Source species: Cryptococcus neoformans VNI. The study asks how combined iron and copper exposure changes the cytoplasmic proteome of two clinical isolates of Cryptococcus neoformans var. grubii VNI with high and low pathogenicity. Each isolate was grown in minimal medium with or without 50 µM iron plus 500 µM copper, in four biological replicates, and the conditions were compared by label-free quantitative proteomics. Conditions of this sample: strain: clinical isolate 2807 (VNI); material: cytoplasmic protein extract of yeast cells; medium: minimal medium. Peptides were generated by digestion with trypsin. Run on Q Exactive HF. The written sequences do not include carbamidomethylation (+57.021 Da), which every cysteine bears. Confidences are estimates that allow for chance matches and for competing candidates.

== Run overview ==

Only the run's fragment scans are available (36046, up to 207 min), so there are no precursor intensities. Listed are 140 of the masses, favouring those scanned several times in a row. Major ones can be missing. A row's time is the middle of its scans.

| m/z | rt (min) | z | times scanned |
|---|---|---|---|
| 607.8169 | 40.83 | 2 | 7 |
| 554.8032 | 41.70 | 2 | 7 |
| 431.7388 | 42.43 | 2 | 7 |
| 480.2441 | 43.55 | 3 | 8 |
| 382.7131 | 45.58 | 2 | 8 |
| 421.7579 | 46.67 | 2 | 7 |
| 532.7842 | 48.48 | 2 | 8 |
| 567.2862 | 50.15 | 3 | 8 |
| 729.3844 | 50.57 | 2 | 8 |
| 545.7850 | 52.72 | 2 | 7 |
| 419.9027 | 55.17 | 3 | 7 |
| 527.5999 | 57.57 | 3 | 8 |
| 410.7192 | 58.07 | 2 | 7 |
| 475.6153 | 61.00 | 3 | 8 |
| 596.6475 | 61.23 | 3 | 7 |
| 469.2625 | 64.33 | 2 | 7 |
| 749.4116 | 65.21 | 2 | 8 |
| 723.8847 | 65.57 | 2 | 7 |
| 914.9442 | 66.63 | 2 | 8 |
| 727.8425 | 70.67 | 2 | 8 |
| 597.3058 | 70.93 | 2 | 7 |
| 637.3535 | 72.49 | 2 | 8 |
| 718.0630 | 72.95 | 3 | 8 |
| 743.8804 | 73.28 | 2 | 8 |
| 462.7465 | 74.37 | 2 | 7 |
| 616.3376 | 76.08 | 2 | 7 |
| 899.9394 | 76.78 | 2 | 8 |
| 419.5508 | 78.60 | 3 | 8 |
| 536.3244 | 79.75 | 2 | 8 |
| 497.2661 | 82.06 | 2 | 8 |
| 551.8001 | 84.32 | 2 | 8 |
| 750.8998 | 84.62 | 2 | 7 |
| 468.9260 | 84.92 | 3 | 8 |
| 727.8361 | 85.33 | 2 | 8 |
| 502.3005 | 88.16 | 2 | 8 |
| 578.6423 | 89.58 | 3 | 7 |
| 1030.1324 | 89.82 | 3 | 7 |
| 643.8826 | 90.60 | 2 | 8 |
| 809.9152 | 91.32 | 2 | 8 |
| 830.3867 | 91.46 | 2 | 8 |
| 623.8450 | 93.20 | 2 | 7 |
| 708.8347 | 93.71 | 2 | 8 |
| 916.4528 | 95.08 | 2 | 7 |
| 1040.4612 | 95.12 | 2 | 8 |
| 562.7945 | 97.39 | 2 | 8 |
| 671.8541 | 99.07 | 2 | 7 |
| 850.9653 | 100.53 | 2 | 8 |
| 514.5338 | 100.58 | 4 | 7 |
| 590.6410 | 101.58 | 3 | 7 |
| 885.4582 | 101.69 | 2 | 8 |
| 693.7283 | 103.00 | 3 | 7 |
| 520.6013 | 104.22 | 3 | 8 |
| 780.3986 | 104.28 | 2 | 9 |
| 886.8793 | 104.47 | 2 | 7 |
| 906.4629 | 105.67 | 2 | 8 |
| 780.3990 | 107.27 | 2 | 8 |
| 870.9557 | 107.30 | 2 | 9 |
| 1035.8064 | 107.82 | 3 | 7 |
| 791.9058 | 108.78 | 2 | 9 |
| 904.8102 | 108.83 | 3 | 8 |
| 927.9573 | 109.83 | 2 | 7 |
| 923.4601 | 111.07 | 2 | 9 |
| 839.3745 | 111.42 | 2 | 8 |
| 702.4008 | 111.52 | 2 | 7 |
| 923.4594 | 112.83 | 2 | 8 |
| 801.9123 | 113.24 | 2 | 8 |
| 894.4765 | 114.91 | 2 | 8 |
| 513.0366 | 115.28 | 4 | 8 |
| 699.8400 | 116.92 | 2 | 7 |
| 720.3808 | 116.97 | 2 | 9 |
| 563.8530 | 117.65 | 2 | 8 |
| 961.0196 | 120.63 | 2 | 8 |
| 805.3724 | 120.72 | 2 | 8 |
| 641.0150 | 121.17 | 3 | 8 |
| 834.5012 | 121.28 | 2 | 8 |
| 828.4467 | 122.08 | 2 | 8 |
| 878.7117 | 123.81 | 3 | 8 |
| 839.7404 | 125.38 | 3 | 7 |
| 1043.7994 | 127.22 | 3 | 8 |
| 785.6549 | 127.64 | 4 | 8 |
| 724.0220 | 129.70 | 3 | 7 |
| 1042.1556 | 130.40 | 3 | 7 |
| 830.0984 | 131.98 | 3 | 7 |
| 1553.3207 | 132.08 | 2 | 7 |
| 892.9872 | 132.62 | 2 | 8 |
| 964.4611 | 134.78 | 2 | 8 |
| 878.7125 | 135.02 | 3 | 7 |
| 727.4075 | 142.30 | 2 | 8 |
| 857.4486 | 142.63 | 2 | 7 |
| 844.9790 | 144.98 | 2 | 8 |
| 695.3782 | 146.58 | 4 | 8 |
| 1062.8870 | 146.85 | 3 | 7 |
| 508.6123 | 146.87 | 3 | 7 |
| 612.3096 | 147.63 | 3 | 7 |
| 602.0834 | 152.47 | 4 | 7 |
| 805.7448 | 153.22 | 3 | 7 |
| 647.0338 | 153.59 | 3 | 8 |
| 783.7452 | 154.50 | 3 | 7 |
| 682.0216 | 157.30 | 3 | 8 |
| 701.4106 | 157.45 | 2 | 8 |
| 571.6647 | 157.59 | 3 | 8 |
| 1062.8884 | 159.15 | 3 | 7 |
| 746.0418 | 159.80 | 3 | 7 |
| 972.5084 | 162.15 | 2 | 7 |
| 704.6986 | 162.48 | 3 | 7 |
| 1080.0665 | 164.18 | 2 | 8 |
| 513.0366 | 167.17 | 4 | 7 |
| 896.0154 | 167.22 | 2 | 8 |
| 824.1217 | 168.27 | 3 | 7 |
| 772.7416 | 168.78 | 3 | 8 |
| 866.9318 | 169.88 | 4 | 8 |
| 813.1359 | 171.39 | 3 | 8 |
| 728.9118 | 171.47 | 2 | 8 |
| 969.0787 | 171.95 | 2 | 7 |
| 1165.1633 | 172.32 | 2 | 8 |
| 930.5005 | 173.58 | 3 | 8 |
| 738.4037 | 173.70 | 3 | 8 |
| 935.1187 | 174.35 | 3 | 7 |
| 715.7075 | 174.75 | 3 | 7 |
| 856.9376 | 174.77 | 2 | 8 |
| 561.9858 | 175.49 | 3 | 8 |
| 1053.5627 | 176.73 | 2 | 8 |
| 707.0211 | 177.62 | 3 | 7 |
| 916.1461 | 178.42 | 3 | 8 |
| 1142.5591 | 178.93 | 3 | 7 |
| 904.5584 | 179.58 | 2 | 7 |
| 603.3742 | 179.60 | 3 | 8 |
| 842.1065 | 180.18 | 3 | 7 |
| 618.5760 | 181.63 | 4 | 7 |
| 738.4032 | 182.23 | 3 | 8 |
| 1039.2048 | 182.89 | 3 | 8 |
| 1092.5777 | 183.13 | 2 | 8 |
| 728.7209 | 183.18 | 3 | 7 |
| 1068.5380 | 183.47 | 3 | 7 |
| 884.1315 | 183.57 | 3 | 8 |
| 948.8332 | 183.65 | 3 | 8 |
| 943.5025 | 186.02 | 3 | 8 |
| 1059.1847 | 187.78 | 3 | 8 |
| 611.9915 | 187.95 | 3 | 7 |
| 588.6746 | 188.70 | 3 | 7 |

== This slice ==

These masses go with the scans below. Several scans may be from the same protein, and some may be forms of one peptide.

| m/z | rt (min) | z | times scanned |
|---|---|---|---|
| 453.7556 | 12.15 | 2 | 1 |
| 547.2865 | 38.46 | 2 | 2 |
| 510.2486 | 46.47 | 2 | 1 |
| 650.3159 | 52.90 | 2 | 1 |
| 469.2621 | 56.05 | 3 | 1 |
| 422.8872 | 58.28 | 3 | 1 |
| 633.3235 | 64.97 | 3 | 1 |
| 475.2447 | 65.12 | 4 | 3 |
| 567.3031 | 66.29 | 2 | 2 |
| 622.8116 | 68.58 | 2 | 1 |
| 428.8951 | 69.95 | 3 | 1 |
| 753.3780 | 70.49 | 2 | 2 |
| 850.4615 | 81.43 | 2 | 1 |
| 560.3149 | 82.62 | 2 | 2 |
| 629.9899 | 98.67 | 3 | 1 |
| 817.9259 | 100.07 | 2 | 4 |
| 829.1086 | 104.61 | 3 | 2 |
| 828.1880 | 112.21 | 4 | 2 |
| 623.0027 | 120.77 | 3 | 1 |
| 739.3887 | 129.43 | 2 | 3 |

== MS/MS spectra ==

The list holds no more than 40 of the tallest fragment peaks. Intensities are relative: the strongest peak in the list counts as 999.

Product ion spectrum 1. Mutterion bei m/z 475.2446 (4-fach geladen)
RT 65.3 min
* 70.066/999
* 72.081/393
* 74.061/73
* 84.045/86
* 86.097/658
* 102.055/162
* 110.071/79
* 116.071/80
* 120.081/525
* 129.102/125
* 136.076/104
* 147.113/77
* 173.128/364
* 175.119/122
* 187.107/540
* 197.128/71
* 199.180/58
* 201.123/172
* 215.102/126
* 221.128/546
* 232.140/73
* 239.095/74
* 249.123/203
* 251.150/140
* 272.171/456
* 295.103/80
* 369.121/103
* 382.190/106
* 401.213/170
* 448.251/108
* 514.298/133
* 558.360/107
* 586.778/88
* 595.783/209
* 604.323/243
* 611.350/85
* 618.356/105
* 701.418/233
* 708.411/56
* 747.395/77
Call: IHMPDGTSHITPPLEPR [almost certain]
From: Phenylalanine--tRNA ligase beta subunit (CNAG_02763, J9VMY0)
Fragment assignments: [(70.066, "immonium P"), (74.061, "immonium T"), (84.045, "immonium E-18"), (86.097, "immonium L/I"), (102.055, "immonium E"), (110.071, "immonium H"), (175.119, "y1"), (251.150, "b2"), (272.171, "y2"), (382.190, "b3"), (401.213, "y3"), (514.298, "y4"), (586.778, "b11-18(2+)"), (595.783, "b11(2+)"), (611.350, "y5")]

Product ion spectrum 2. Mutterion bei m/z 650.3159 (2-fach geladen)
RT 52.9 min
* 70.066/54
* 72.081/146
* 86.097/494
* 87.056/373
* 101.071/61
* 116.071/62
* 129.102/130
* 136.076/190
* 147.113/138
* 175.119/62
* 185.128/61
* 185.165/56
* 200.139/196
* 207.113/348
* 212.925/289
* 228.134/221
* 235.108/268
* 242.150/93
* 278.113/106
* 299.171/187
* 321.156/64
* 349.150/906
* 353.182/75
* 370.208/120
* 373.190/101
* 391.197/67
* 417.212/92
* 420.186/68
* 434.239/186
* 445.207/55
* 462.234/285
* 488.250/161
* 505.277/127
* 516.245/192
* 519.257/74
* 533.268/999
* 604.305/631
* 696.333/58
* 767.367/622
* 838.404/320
Call: AYNLAYAPSSSR [highly likely]
From: Cell cycle arrest protein BUB3 (CNAG_02267, J9VSH2)
Fragment assignments: [(70.066, "immonium P"), (86.097, "immonium L/I"), (87.056, "immonium N"), (136.076, "immonium Y"), (175.119, "y1"), (185.128, "internal-LA"), (200.139, "internal-NL-28"), (207.113, "a2"), (228.134, "internal-NL"), (235.108, "b2"), (278.113, "internal-YN"), (299.171, "internal-NLA"), (321.156, "a3"), (349.150, "b3"), (391.197, "internal-YNL"), (434.239, "a4"), (445.207, "b4-17"), (462.234, "b4"), (505.277, "a5"), (516.245, "b5-17"), (533.268, "b5"), (604.305, "y6"), (696.333, "b6"), (767.367, "b7"), (838.404, "y8")]

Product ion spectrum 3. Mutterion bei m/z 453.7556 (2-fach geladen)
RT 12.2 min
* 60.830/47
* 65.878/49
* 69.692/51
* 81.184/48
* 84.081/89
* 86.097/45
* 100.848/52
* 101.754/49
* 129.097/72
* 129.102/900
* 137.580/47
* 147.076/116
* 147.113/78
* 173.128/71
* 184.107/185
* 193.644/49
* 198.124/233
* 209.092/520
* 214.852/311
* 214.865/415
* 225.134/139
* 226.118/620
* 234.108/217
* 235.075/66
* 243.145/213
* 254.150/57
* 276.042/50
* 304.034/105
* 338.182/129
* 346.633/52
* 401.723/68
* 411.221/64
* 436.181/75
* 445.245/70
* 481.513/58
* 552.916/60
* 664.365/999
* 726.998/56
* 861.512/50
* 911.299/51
Call: unidentified

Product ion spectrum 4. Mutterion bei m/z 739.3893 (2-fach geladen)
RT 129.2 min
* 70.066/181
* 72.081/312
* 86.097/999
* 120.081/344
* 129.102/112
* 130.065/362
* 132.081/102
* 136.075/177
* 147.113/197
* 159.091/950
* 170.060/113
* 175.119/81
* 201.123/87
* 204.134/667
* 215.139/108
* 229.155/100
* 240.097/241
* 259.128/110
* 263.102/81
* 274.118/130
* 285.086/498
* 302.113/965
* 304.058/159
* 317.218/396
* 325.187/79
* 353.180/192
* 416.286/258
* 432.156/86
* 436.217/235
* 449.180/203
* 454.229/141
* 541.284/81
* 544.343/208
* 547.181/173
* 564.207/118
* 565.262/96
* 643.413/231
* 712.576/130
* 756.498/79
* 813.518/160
Call: WDFDTGLVQVLGK [almost certain]
From: Cell cycle arrest protein BUB3 (CNAG_02267, J9VSH2)
Fragment assignments: [(72.081, "immonium V"), (86.097, "immonium L/I"), (120.081, "immonium F"), (129.102, "y1-18"), (147.113, "y1"), (159.091, "immonium W"), (204.134, "y2"), (263.102, "internal-DF"), (274.118, "a2"), (302.113, "b2"), (317.218, "y3"), (416.286, "y4"), (449.180, "b3"), (544.343, "y5"), (564.207, "b4"), (643.413, "y6"), (756.498, "y7"), (813.518, "y8")]

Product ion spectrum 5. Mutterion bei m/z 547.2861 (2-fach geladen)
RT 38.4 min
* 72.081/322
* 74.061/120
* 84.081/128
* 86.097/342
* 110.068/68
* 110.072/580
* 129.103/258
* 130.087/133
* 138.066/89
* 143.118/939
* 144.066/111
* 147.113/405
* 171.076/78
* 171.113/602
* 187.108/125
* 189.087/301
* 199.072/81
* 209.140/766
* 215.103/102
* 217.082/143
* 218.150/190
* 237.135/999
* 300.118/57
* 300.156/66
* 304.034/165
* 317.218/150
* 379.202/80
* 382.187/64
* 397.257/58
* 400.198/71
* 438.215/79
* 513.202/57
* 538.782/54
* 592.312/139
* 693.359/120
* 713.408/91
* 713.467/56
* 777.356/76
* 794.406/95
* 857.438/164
Call: HVYVYDVAK [almost certain]
From: Cell cycle arrest protein BUB3 (CNAG_02267, J9VSH2)
Fragment assignments: [(72.081, "immonium V"), (84.081, "immonium K-17"), (110.072, "immonium H"), (129.103, "y1-18"), (130.087, "y1-17"), (143.118, "internal-VA-28"), (147.113, "y1"), (171.113, "internal-VA"), (187.108, "internal-DV-28"), (209.140, "a2"), (215.103, "internal-DV"), (218.150, "y2"), (237.135, "b2"), (317.218, "y3"), (382.187, "b3-18"), (400.198, "b3"), (777.356, "b6"), (857.438, "y7")]

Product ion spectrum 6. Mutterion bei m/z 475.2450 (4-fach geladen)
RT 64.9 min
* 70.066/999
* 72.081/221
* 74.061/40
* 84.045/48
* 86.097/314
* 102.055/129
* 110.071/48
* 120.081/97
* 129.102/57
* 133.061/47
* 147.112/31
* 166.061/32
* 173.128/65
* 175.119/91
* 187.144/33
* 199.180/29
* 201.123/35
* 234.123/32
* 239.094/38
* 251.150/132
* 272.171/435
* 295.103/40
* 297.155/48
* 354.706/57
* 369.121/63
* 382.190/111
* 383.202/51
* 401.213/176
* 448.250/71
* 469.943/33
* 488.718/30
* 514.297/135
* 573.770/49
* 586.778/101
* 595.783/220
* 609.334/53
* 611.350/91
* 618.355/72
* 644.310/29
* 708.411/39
The same precursor as scan 1 and at about the same time. The peaks in common include that scan's b2, b3, b11(2+), y1, y2, y3, y4 and y5.
Call: IHMPDGTSHITPPLEPR [almost certain]
From: Phenylalanine--tRNA ligase beta subunit (CNAG_02763, J9VMY0)
Fragment assignments: [(70.066, "immonium P"), (74.061, "immonium T"), (84.045, "immonium E-18"), (86.097, "immonium L/I"), (102.055, "immonium E"), (110.071, "immonium H"), (175.119, "y1"), (251.150, "b2"), (272.171, "y2"), (354.706, "y6(2+)"), (382.190, "b3"), (383.202, "y3-18"), (401.213, "y3"), (488.718, "b9(2+)"), (514.297, "y4"), (586.778, "b11-18(2+)"), (595.783, "b11(2+)"), (611.350, "y5"), (644.310, "b12(2+)")]

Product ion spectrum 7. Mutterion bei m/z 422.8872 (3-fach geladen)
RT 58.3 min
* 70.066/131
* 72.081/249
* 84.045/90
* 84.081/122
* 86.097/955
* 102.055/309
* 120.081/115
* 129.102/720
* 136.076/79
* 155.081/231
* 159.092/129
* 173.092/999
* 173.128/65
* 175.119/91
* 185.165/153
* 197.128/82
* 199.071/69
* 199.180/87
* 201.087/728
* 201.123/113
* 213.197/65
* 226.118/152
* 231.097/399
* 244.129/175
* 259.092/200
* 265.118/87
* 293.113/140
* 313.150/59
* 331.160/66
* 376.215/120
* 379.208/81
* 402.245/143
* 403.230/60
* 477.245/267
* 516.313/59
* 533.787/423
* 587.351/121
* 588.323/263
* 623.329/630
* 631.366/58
Call: AELSDKPFFGR [almost certain]
From: RNP domain-containing protein (CNAG_05013, J9VJ75)
Fragment assignments: [(70.066, "immonium P"), (84.045, "immonium E-18"), (84.081, "immonium K-17"), (86.097, "immonium L/I"), (102.055, "immonium E"), (120.081, "immonium F"), (173.092, "a2"), (173.128, "internal-LS-28"), (175.119, "y1"), (201.087, "b2"), (201.123, "internal-LS"), (244.129, "internal-DK"), (313.150, "internal-SDK-18"), (331.160, "internal-SDK"), (376.215, "y6(2+)"), (379.208, "y3"), (477.245, "y8(2+)"), (533.787, "y9(2+)"), (623.329, "y5")]

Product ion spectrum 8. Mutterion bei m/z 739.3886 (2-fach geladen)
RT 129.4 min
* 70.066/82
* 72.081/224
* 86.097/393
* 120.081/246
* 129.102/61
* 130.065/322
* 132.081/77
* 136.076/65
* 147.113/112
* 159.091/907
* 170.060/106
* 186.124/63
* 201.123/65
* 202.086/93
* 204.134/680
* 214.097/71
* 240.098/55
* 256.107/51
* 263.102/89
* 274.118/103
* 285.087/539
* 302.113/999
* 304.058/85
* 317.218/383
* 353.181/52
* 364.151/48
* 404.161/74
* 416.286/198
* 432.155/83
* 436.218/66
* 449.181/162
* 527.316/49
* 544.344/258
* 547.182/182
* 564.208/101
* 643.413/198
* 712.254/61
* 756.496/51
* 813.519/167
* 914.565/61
The same precursor as scan 4 and at about the same time. The peaks in common include that scan's y1, y2, y3, y4, y5, y6, y7 and y8.
Call: WDFDTGLVQVLGK [almost certain]
From: Cell cycle arrest protein BUB3 (CNAG_02267, J9VSH2)
Fragment assignments: [(72.081, "immonium V"), (86.097, "immonium L/I"), (120.081, "immonium F"), (129.102, "y1-18"), (147.113, "y1"), (159.091, "immonium W"), (186.124, "y2-18"), (204.134, "y2"), (263.102, "internal-DF"), (274.118, "a2"), (302.113, "b2"), (317.218, "y3"), (364.151, "internal-FDT"), (416.286, "y4"), (449.181, "b3"), (527.316, "y5-17"), (544.344, "y5"), (564.208, "b4"), (643.413, "y6"), (756.496, "y7"), (813.519, "y8"), (914.565, "y9")]

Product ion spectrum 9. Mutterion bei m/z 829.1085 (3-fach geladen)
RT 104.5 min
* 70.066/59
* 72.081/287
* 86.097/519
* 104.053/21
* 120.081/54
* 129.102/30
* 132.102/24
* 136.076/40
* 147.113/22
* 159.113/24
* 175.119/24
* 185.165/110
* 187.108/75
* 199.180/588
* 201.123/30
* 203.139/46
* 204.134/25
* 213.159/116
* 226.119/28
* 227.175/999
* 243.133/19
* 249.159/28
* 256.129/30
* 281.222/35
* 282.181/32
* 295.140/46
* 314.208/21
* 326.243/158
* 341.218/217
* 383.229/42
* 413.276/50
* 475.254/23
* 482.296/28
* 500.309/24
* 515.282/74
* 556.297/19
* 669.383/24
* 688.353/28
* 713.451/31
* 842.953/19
Call: LLVSSWDGTIQLHDLSGPPQPPK [highly likely]
From: Cell cycle arrest protein BUB3 (CNAG_02267, J9VSH2)
Fragment assignments: [(70.066, "immonium P"), (72.081, "immonium V"), (86.097, "immonium L/I"), (129.102, "y1-18"), (147.113, "y1"), (159.113, "internal-VS-28"), (185.165, "internal-LV-28"), (187.108, "internal-VS"), (199.180, "a2"), (201.123, "internal-LS"), (213.159, "internal-LV"), (226.119, "internal-PQ"), (227.175, "b2"), (326.243, "b3"), (341.218, "y3"), (413.276, "b4"), (482.296, "b5-18"), (500.309, "b5"), (842.953, "y16(2+)")]

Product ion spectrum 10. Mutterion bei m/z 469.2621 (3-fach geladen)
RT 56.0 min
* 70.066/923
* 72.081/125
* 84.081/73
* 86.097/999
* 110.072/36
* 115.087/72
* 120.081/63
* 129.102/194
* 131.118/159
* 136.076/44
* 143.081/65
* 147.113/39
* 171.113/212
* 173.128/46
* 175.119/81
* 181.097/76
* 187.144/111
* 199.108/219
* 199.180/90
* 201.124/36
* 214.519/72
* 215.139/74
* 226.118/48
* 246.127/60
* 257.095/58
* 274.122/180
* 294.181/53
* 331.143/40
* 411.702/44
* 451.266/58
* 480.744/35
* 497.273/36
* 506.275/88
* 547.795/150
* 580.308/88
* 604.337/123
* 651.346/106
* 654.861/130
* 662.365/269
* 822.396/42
Call: PTITVDKAELYR [almost certain]
From: Phenylalanine--tRNA ligase beta subunit (CNAG_02763, J9VMY0)
Fragment assignments: [(70.066, "immonium P"), (72.081, "immonium V"), (84.081, "immonium K-17"), (86.097, "immonium L/I"), (136.076, "immonium Y"), (171.113, "a2"), (173.128, "internal-TV-28"), (175.119, "y1"), (181.097, "b2-18"), (187.144, "internal-TI-28"), (199.108, "b2"), (201.124, "internal-TV"), (215.139, "internal-TI"), (294.181, "b3-18"), (451.266, "y3"), (497.273, "y8(2+)"), (547.795, "y9(2+)"), (580.308, "y4"), (604.337, "y10(2+)"), (651.346, "y5"), (654.861, "y11(2+)")]

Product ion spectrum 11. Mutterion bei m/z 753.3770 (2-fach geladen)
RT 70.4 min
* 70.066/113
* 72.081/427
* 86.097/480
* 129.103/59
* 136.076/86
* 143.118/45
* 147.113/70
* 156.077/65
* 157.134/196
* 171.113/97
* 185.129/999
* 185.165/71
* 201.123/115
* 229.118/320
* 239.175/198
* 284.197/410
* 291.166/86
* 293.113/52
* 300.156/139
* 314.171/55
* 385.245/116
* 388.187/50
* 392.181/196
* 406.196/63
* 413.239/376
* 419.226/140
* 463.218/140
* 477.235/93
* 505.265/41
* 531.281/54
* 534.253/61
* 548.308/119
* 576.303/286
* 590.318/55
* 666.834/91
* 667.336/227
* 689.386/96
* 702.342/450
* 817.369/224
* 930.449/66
Call: IAVEYIDPADQGSK [almost certain]
From: Cell cycle arrest protein BUB3 (CNAG_02267, J9VSH2)
Fragment assignments: [(70.066, "immonium P"), (72.081, "immonium V"), (86.097, "immonium L/I"), (129.103, "y1-18"), (136.076, "immonium Y"), (143.118, "internal-AV-28"), (147.113, "y1"), (157.134, "a2"), (171.113, "internal-AV"), (185.129, "b2"), (201.123, "internal-VE-28"), (229.118, "internal-VE"), (284.197, "b3"), (291.166, "y3"), (293.113, "internal-EY"), (300.156, "internal-AVE"), (385.245, "a4"), (388.187, "internal-EYI-18"), (392.181, "internal-VEY"), (406.196, "internal-EYI"), (413.239, "b4"), (419.226, "y4"), (463.218, "internal-AVEY"), (505.265, "internal-VEYI"), (534.253, "y5"), (548.308, "a5"), (576.303, "b5"), (689.386, "b6"), (702.342, "y7"), (817.369, "y8"), (930.449, "y9")]

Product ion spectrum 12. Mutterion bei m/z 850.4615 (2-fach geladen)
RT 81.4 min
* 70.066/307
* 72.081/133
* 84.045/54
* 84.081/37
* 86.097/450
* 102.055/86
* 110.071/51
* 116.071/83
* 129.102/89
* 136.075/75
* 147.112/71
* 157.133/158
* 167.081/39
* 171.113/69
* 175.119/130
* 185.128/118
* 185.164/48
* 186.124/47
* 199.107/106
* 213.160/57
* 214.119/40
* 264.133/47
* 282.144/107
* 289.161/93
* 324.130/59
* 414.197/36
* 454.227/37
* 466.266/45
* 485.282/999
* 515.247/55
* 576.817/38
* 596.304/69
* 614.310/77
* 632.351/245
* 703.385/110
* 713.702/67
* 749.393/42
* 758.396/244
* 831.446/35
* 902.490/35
Call: ALPTTNTVAQAFPVNR [almost certain]
From: Phenylalanine--tRNA ligase beta subunit (CNAG_02763, J9VMY0)
Fragment assignments: [(70.066, "immonium P"), (72.081, "immonium V"), (84.045, "immonium Q-17"), (86.097, "immonium L/I"), (157.133, "a2"), (171.113, "internal-VA"), (175.119, "y1"), (185.128, "b2"), (186.124, "internal-VN-28"), (199.107, "internal-PT"), (214.119, "internal-VN"), (289.161, "y2"), (414.197, "internal-PTTN"), (466.266, "b5-18"), (485.282, "y4"), (515.247, "internal-PTTNT"), (614.310, "internal-PTTNTV"), (632.351, "y5"), (703.385, "y6"), (749.393, "y14-18(2+)"), (758.396, "y14(2+)"), (831.446, "y7"), (902.490, "y8")]

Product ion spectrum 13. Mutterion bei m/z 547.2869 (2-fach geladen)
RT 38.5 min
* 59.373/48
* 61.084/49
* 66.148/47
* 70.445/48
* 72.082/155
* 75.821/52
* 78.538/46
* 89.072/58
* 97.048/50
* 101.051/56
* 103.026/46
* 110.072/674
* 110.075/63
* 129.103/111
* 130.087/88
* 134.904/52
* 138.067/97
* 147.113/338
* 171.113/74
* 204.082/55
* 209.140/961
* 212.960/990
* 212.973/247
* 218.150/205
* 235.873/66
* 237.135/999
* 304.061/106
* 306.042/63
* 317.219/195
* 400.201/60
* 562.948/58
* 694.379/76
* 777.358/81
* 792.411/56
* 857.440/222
Same precursor as scan 5 and at about the same time. The peaks in common include that scan's b2, b3, b6, y1, y2, y3 and y7.
Call: HVYVYDVAK [almost certain]
From: Cell cycle arrest protein BUB3 (CNAG_02267, J9VSH2)
Fragment assignments: [(72.082, "immonium V"), (110.072, "immonium H"), (129.103, "y1-18"), (130.087, "y1-17"), (147.113, "y1"), (171.113, "internal-VA"), (209.140, "a2"), (218.150, "y2"), (237.135, "b2"), (317.219, "y3"), (400.201, "b3"), (694.379, "y6"), (777.358, "b6"), (857.440, "y7")]

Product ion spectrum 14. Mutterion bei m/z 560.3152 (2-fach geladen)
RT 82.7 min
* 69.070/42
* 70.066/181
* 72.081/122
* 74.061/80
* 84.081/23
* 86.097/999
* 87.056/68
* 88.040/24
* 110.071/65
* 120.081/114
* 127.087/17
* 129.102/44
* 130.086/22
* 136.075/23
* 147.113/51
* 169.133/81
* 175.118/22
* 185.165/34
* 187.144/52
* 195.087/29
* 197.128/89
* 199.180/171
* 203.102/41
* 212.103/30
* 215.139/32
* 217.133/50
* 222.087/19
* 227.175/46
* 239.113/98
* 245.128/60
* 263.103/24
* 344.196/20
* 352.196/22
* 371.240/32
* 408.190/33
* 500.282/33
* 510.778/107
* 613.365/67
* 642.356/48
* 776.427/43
Call: VPFYIEPVR [almost certain]
From: Phenylalanine--tRNA ligase beta subunit (CNAG_02763, J9VMY0)
Fragment assignments: [(70.066, "immonium P"), (72.081, "immonium V"), (86.097, "immonium L/I"), (120.081, "immonium F"), (136.075, "immonium Y"), (169.133, "a2"), (175.118, "y1"), (197.128, "b2"), (217.133, "internal-PF-28"), (245.128, "internal-PF"), (344.196, "b3"), (371.240, "y3"), (408.190, "internal-PFY"), (500.282, "y4"), (510.778, "y8(2+)"), (613.365, "y5"), (776.427, "y6")]

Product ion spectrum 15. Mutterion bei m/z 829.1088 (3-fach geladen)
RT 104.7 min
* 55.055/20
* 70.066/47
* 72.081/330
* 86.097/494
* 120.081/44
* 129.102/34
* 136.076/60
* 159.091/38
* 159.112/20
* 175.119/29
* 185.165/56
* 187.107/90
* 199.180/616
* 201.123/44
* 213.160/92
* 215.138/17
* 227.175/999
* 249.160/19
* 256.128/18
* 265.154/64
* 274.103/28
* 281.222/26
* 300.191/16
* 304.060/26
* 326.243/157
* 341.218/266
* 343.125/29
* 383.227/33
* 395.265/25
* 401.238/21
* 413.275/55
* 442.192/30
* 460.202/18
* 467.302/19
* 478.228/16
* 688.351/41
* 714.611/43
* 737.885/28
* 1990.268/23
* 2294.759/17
The same precursor as scan 9 and at about the same time. The peaks in common include that scan's b2, b3, b4 and y3.
Call: LLVSSWDGTIQLHDLSGPPQPPK [about even]
From: Cell cycle arrest protein BUB3 (CNAG_02267, J9VSH2), if the peptide is right
Fragment assignments: [(70.066, "immonium P"), (72.081, "immonium V"), (86.097, "immonium L/I"), (129.102, "y1-18"), (159.091, "immonium W"), (159.112, "internal-VS-28"), (185.165, "internal-LV-28"), (187.107, "internal-VS"), (199.180, "a2"), (201.123, "internal-LS"), (213.160, "internal-LV"), (215.138, "internal-TI"), (227.175, "b2"), (274.103, "internal-DGT"), (300.191, "internal-LVS"), (326.243, "b3"), (341.218, "y3"), (395.265, "b4-18"), (413.275, "b4")]

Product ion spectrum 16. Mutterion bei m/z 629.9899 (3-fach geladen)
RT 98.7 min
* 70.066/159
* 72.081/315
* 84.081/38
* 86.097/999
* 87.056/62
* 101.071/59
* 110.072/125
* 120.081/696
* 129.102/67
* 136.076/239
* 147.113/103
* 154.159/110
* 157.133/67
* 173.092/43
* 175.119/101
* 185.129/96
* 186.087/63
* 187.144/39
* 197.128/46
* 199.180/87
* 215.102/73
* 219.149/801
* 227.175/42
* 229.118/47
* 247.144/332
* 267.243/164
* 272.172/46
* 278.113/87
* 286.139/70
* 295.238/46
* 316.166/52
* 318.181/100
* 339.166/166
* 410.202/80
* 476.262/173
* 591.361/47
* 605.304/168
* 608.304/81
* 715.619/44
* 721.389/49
Call: FVAIGTHDLDTIEGPFR [highly likely]
From: Phenylalanine--tRNA ligase beta subunit (CNAG_02763, J9VMY0)
Fragment assignments: [(70.066, "immonium P"), (72.081, "immonium V"), (86.097, "immonium L/I"), (110.072, "immonium H"), (120.081, "immonium F"), (157.133, "internal-AI-28"), (175.119, "y1"), (185.129, "internal-AI"), (219.149, "a2"), (229.118, "internal-DL"), (247.144, "b2"), (318.181, "b3"), (476.262, "y4"), (605.304, "y5")]

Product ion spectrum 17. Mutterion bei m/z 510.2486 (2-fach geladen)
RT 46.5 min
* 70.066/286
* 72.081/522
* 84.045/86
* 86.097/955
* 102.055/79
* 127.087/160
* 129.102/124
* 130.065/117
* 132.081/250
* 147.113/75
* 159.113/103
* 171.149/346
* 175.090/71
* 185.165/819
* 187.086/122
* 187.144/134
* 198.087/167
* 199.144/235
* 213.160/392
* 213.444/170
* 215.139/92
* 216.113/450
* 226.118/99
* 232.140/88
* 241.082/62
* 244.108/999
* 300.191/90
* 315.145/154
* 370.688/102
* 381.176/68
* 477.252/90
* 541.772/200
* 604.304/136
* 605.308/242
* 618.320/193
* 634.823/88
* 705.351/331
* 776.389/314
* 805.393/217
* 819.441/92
Call: GWASGSLEGR [highly likely]
From: Cell cycle arrest protein BUB3 (CNAG_02267, J9VSH2)
Fragment assignments: [(84.045, "immonium E-18"), (86.097, "immonium L/I"), (102.055, "immonium E"), (216.113, "a2"), (232.140, "y2"), (244.108, "b2"), (315.145, "b3"), (618.320, "y6"), (705.351, "y7"), (776.389, "y8")]

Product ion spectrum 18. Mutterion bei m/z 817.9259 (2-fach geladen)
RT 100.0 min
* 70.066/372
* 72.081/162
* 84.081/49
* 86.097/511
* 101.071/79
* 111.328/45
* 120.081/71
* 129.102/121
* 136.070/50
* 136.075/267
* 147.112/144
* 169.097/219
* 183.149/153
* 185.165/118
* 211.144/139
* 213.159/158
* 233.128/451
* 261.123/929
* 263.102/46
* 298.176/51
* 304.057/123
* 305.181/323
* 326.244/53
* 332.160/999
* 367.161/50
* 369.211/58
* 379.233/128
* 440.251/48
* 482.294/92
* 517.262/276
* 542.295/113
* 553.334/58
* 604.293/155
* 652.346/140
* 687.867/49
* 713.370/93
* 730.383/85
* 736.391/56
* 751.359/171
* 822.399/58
Call: YPAPISALAFSPDGTK [almost certain]
From: Cell cycle arrest protein BUB3 (CNAG_02267, J9VSH2)
Fragment assignments: [(70.066, "immonium P"), (84.081, "immonium K-17"), (86.097, "immonium L/I"), (120.081, "immonium F"), (129.102, "y1-18"), (136.075, "immonium Y"), (147.112, "y1"), (169.097, "internal-PA"), (183.149, "internal-PI-28"), (211.144, "internal-PI"), (233.128, "a2"), (261.123, "b2"), (298.176, "internal-PIS"), (305.181, "y3"), (332.160, "b3"), (369.211, "internal-APIS"), (379.233, "internal-PAPI"), (482.294, "internal-PISAL"), (517.262, "y5"), (542.295, "b5"), (553.334, "internal-PISALA"), (604.293, "y6"), (652.346, "y13(2+)"), (687.867, "y14(2+)"), (736.391, "y15(2+)"), (751.359, "y7"), (822.399, "y8")]

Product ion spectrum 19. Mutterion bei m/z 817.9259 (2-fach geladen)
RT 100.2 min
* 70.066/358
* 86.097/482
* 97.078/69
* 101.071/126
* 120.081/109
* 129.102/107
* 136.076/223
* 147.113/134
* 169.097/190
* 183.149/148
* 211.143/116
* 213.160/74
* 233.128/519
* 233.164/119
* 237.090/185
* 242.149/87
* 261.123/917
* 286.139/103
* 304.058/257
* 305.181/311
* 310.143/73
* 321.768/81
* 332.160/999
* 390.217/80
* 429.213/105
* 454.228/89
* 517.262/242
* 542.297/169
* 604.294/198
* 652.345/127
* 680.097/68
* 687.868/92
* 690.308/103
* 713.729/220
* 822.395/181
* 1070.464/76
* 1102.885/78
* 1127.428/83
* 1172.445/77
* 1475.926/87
Same precursor as scan 18 and at about the same time. Recurring here: scan 18's b5, y1, y3, y5, y6, y8, y13(2+) and y14(2+).
Call: YPAPISALAFSPDGTK [almost certain]
From: Cell cycle arrest protein BUB3 (CNAG_02267, J9VSH2)
Fragment assignments: [(70.066, "immonium P"), (86.097, "immonium L/I"), (120.081, "immonium F"), (129.102, "y1-18"), (136.076, "immonium Y"), (147.113, "y1"), (169.097, "internal-PA"), (183.149, "internal-PI-28"), (211.143, "internal-PI"), (233.128, "a2"), (261.123, "b2"), (305.181, "y3"), (332.160, "b3"), (429.213, "b4"), (517.262, "y5"), (542.297, "b5"), (604.294, "y6"), (652.345, "y13(2+)"), (687.868, "y14(2+)"), (822.395, "y8")]

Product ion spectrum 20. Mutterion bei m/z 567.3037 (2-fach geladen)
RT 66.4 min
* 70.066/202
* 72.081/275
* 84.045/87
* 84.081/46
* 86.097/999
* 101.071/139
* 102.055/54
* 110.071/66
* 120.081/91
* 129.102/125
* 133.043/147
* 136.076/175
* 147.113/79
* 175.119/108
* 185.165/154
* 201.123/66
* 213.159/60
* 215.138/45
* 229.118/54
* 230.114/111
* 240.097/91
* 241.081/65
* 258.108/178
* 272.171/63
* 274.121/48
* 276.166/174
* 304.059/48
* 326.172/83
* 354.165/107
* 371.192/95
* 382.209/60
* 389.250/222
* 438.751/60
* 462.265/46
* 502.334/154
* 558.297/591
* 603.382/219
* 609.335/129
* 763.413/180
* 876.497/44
Call: QEICTLLTR [almost certain]
From: Phenylalanine--tRNA ligase beta subunit (CNAG_02763, J9VMY0)
Fragment assignments: [(84.045, "immonium E-18"), (86.097, "immonium L/I"), (101.071, "a1"), (102.055, "immonium E"), (133.043, "immonium C(cam)"), (175.119, "y1"), (215.138, "internal-TL"), (230.114, "a2"), (240.097, "b2-18"), (241.081, "b2-17"), (258.108, "b2"), (274.121, "internal-IC"), (276.166, "y2"), (354.165, "b3-17"), (371.192, "b3"), (382.209, "y6(2+)"), (389.250, "y3"), (438.751, "y7(2+)"), (502.334, "y4"), (558.297, "precursor-18(2+)"), (603.382, "y5"), (763.413, "y6"), (876.497, "y7")]

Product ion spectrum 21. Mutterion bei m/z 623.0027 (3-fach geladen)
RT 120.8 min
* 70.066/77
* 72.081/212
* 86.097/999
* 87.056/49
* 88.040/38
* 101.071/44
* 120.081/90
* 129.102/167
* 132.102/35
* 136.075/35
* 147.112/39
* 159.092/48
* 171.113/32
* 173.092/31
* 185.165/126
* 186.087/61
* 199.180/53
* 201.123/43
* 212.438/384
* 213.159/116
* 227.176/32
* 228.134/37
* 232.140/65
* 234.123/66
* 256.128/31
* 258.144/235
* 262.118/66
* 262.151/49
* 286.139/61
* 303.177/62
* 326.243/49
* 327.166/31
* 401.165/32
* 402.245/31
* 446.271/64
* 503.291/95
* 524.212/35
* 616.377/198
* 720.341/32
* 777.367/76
Call: ATTASSSYINAAIGLALSR [about even]
From: Phenylalanine--tRNA ligase beta subunit (CNAG_02763, J9VMY0), if the peptide is right
Fragment assignments: [(86.097, "immonium L/I"), (87.056, "immonium N"), (136.075, "immonium Y"), (173.092, "b2"), (256.128, "b3-18"), (262.151, "y2"), (327.166, "b4-18"), (446.271, "y4"), (616.377, "y6")]
Probable second peptide in the scan: NFDFIVLGGGAGGCTVAGR (3+), giving y2 232.140, b2 262.118, y3 303.177, y4 402.245, y5 503.291, b4 524.212, y7 720.341, y8 777.367

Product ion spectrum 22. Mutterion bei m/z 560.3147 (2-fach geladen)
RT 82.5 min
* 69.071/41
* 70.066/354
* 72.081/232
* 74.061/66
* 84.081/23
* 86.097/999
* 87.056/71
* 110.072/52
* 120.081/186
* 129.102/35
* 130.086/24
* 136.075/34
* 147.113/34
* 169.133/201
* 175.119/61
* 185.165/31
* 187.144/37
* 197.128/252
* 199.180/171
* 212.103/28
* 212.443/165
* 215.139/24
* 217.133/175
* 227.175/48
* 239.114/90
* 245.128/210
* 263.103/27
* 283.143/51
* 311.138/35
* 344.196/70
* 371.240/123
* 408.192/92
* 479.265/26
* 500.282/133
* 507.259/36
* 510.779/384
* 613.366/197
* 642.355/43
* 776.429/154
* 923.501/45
The same precursor as scan 14 and at about the same time. The peaks in common include that scan's b2, b3, y1, y3, y4, y5, y6 and y8(2+).
Call: VPFYIEPVR [almost certain]
From: Phenylalanine--tRNA ligase beta subunit (CNAG_02763, J9VMY0)
Fragment assignments: [(70.066, "immonium P"), (72.081, "immonium V"), (86.097, "immonium L/I"), (120.081, "immonium F"), (136.075, "immonium Y"), (169.133, "a2"), (175.119, "y1"), (197.128, "b2"), (217.133, "internal-PF-28"), (245.128, "internal-PF"), (283.143, "internal-FY-28"), (311.138, "internal-FY"), (344.196, "b3"), (371.240, "y3"), (408.192, "internal-PFY"), (479.265, "a4"), (500.282, "y4"), (507.259, "b4"), (510.779, "y8(2+)"), (613.366, "y5"), (776.429, "y6"), (923.501, "y7")]

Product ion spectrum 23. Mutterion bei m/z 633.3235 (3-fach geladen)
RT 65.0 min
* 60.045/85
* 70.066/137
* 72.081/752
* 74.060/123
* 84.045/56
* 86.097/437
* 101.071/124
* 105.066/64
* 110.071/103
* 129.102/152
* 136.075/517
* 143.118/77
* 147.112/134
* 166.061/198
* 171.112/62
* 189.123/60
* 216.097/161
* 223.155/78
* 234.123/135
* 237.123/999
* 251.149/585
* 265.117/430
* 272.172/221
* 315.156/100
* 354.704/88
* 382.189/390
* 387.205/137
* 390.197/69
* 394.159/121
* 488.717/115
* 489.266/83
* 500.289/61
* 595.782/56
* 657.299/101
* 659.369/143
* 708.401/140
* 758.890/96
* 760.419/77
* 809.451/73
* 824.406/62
Same neutral mass as scan 1, at another charge and at about the same time. The peaks in common include that scan's b2, b3, b11(2+) and y2.
Call: IHMPDGTSHITPPLEPR [highly likely]
From: Phenylalanine--tRNA ligase beta subunit (CNAG_02763, J9VMY0)
Fragment assignments: [(60.045, "immonium S"), (70.066, "immonium P"), (74.060, "immonium T"), (84.045, "immonium E-18"), (86.097, "immonium L/I"), (110.071, "immonium H"), (223.155, "a2"), (251.149, "b2"), (272.172, "y2"), (354.704, "y6(2+)"), (382.189, "b3"), (488.717, "b9(2+)"), (595.782, "b11(2+)"), (708.401, "y6"), (758.890, "y14(2+)"), (809.451, "y7"), (824.406, "y15(2+)")]
Probable second peptide in the scan: KGDCPVVSQYTGLVQDK (3+), giving y1 147.112, y3 390.197, y4 489.266, b6 657.299, y6 659.369, y7 760.419

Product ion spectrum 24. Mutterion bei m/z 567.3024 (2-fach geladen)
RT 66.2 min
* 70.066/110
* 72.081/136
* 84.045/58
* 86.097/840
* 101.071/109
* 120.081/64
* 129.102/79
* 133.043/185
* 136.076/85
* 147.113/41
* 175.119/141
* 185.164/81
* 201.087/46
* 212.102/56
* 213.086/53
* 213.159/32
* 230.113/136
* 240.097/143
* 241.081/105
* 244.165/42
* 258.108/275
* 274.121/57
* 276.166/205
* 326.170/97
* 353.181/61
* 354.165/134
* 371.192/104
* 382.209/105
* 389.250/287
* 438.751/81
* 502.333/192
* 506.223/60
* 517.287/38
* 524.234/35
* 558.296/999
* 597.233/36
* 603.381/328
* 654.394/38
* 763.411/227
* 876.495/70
Same precursor as scan 20 and at about the same time. The peaks in common include that scan's y2, y3, y4, y5, y6, y6(2+), y7 and y7(2+).
Call: QEICTLLTR [almost certain]
From: Phenylalanine--tRNA ligase beta subunit (CNAG_02763, J9VMY0)
Fragment assignments: [(84.045, "immonium E-18"), (86.097, "immonium L/I"), (101.071, "a1"), (133.043, "immonium C(cam)"), (175.119, "y1"), (230.113, "a2"), (240.097, "b2-18"), (241.081, "b2-17"), (258.108, "b2"), (274.121, "internal-IC"), (276.166, "y2"), (353.181, "b3-18"), (354.165, "b3-17"), (371.192, "b3"), (382.209, "y6(2+)"), (389.250, "y3"), (438.751, "y7(2+)"), (502.333, "y4"), (558.296, "precursor-18(2+)"), (603.381, "y5"), (763.411, "y6"), (876.495, "y7")]

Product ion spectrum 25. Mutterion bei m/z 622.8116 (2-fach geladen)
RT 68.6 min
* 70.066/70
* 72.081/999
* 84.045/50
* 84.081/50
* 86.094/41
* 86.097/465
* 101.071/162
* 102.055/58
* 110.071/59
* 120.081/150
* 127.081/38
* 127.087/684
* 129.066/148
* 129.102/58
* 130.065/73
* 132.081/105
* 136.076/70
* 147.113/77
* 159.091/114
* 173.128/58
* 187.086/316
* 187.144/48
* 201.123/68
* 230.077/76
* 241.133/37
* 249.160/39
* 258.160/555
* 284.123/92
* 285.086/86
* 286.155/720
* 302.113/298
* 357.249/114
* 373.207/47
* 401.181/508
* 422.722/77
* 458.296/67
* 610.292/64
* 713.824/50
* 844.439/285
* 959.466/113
Call: VWDPSSDTPLK [almost certain]
From: Cell cycle arrest protein BUB3 (CNAG_02267, J9VSH2)
Fragment assignments: [(70.066, "immonium P"), (72.081, "immonium V"), (84.081, "immonium K-17"), (86.097, "immonium L/I"), (129.102, "y1-18"), (147.113, "y1"), (159.091, "immonium W"), (258.160, "a2"), (286.155, "b2"), (302.113, "internal-WD"), (357.249, "y3"), (401.181, "b3"), (422.722, "y8(2+)"), (458.296, "y4"), (844.439, "y8"), (959.466, "y9")]

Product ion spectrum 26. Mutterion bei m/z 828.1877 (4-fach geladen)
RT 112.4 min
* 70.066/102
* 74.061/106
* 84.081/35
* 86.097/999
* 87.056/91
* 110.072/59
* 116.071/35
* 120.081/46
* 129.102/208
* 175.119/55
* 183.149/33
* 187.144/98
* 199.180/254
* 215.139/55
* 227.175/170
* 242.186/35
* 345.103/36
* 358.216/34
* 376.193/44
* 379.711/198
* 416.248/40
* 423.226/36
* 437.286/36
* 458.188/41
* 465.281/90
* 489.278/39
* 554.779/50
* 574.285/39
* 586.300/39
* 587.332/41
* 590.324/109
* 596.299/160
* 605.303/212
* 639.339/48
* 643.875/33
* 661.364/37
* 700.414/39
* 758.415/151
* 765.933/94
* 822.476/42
Call: IITHPNFNGNTLDNDIMLIKLSSPATLNSR [almost certain]
From: Trypsin (P00761, Sus scrofa), a common contaminant
Fragment assignments: [(70.066, "immonium P"), (74.061, "immonium T"), (84.081, "immonium K-17"), (86.097, "immonium L/I"), (87.056, "immonium N"), (110.072, "immonium H"), (120.081, "immonium F"), (175.119, "y1"), (187.144, "internal-IT-28"), (199.180, "a2"), (215.139, "internal-IT"), (227.175, "b2"), (242.186, "internal-IK"), (345.103, "internal-DND"), (358.216, "internal-IML"), (376.193, "y3"), (379.711, "y7(2+)"), (416.248, "internal-KLSS"), (423.226, "y8(2+)"), (437.286, "a4"), (458.188, "internal-LDND"), (465.281, "b4"), (489.278, "y4"), (554.779, "b10(2+)"), (587.332, "y11(2+)"), (590.324, "y5"), (596.299, "b11-18(2+)"), (605.303, "b11(2+)"), (643.875, "y12(2+)"), (661.364, "y6"), (700.414, "y13(2+)"), (758.415, "y7"), (765.933, "y14(2+)"), (822.476, "y15(2+)")]

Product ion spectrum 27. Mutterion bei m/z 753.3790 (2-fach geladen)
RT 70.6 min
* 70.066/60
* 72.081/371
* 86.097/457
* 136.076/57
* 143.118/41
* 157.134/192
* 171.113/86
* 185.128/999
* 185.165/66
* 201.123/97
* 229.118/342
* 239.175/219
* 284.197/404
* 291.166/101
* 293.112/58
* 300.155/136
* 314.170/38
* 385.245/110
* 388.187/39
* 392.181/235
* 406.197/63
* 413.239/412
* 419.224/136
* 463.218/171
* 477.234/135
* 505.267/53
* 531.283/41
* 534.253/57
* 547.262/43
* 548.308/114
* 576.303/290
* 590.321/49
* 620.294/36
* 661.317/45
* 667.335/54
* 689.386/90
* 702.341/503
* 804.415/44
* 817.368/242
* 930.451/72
Same precursor as scan 11 and at about the same time. The peaks in common include scan 11's b5, b6, y3, y4, y5, y7, y8 and y9.
Call: IAVEYIDPADQGSK [almost certain]
From: Cell cycle arrest protein BUB3 (CNAG_02267, J9VSH2)
Fragment assignments: [(70.066, "immonium P"), (72.081, "immonium V"), (86.097, "immonium L/I"), (136.076, "immonium Y"), (143.118, "internal-AV-28"), (157.134, "a2"), (171.113, "internal-AV"), (185.128, "b2"), (201.123, "internal-VE-28"), (229.118, "internal-VE"), (284.197, "b3"), (291.166, "y3"), (293.112, "internal-EY"), (300.155, "internal-AVE"), (385.245, "a4"), (388.187, "internal-EYI-18"), (392.181, "internal-VEY"), (406.197, "internal-EYI"), (413.239, "b4"), (419.224, "y4"), (463.218, "internal-AVEY"), (505.267, "internal-VEYI"), (534.253, "y5"), (547.262, "y10(2+)"), (548.308, "a5"), (576.303, "b5"), (661.317, "y12(2+)"), (689.386, "b6"), (702.341, "y7"), (804.415, "b7"), (817.368, "y8"), (930.451, "y9")]

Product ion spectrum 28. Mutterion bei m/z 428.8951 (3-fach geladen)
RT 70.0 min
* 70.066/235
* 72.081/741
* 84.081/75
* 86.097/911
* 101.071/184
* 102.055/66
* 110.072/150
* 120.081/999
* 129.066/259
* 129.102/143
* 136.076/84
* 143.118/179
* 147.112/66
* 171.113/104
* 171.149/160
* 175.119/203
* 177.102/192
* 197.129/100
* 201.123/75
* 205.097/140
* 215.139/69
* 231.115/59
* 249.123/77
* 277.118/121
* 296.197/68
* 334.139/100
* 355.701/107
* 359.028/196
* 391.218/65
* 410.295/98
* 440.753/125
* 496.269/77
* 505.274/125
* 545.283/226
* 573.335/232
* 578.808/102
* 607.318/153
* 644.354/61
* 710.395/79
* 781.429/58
Call: AGFEVAHGLLDR [almost certain]
From: Phenylalanine--tRNA ligase beta subunit (CNAG_02763, J9VMY0)
Fragment assignments: [(72.081, "immonium V"), (86.097, "immonium L/I"), (101.071, "a2"), (102.055, "immonium E"), (110.072, "immonium H"), (120.081, "immonium F"), (129.066, "b2"), (143.118, "internal-VA-28"), (171.113, "internal-VA"), (175.119, "y1"), (177.102, "internal-GF-28"), (205.097, "internal-GF"), (249.123, "internal-FE-28"), (277.118, "internal-FE"), (334.139, "internal-GFE"), (355.701, "y6(2+)"), (391.218, "y7(2+)"), (440.753, "y8(2+)"), (496.269, "y9-18(2+)"), (505.274, "y9(2+)"), (573.335, "y5"), (578.808, "y10(2+)"), (607.318, "y11(2+)"), (710.395, "y6"), (781.429, "y7")]

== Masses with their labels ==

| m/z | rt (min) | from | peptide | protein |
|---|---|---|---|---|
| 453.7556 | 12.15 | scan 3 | unknown | - |
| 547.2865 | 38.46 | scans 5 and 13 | HVYVYDVAK | Cell cycle arrest protein BUB3 (J9VSH2) |
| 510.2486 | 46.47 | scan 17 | GWASGSLEGR | Cell cycle arrest protein BUB3 (J9VSH2) |
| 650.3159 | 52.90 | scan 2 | AYNLAYAPSSSR | Cell cycle arrest protein BUB3 (J9VSH2) |
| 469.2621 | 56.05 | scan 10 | PTITVDKAELYR | Phenylalanine--tRNA ligase beta subunit (J9VMY0) |
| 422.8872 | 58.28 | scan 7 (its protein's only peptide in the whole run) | AELSDKPFFGR | RNP domain-containing protein (J9VJ75) (rests on one peptide) |
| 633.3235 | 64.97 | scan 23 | IHMPDGTSHITPPLEPR | Phenylalanine--tRNA ligase beta subunit (J9VMY0) |
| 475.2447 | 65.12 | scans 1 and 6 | IHMPDGTSHITPPLEPR | Phenylalanine--tRNA ligase beta subunit (J9VMY0) |
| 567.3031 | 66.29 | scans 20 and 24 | QEICTLLTR | Phenylalanine--tRNA ligase beta subunit (J9VMY0) |
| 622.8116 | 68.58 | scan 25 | VWDPSSDTPLK | Cell cycle arrest protein BUB3 (J9VSH2) |
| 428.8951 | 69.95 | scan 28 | AGFEVAHGLLDR | Phenylalanine--tRNA ligase beta subunit (J9VMY0) |
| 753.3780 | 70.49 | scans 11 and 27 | IAVEYIDPADQGSK | Cell cycle arrest protein BUB3 (J9VSH2) |
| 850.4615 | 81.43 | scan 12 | ALPTTNTVAQAFPVNR | Phenylalanine--tRNA ligase beta subunit (J9VMY0) |
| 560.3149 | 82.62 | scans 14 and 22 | VPFYIEPVR | Phenylalanine--tRNA ligase beta subunit (J9VMY0) |
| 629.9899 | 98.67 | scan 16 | FVAIGTHDLDTIEGPFR | Phenylalanine--tRNA ligase beta subunit (J9VMY0) |
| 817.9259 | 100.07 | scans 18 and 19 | YPAPISALAFSPDGTK | Cell cycle arrest protein BUB3 (J9VSH2) |
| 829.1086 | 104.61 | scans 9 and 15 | LLVSSWDGTIQLHDLSGPPQPPK | Cell cycle arrest protein BUB3 (J9VSH2) |
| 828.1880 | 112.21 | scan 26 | IITHPNFNGNTLDNDIMLIKLSSPATLNSR | Trypsin (P00761) of Sus scrofa, a contaminant |
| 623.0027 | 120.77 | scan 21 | ATTASSSYINAAIGLALSR (uncertain) | Phenylalanine--tRNA ligase beta subunit (J9VMY0), if the peptide is right |
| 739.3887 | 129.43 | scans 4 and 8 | WDFDTGLVQVLGK | Cell cycle arrest protein BUB3 (J9VSH2) |

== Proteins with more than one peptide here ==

- Scans 1, 6, 10, 12, 14, 16, 20, 22, 23, 24 and 28: 7 peptides of Phenylalanine--tRNA ligase beta subunit (CNAG_02763, J9VMY0). These scans cover residues 2-13, 151-167, 276-301, 321-329, 377-392 and 503-514 of its 632 residues. Scan 21 may belong here too.
- Scans 2, 4, 5, 8, 9, 11, 13, 17, 18, 19, 25 and 27: 8 peptides of Cell cycle arrest protein BUB3 (CNAG_02267, J9VSH2). These scans cover residues 26-48, 80-92, 120-130, 139-150, 159-167, 200-223 and 280-295 of its 335 residues. Scan 15 may belong here too.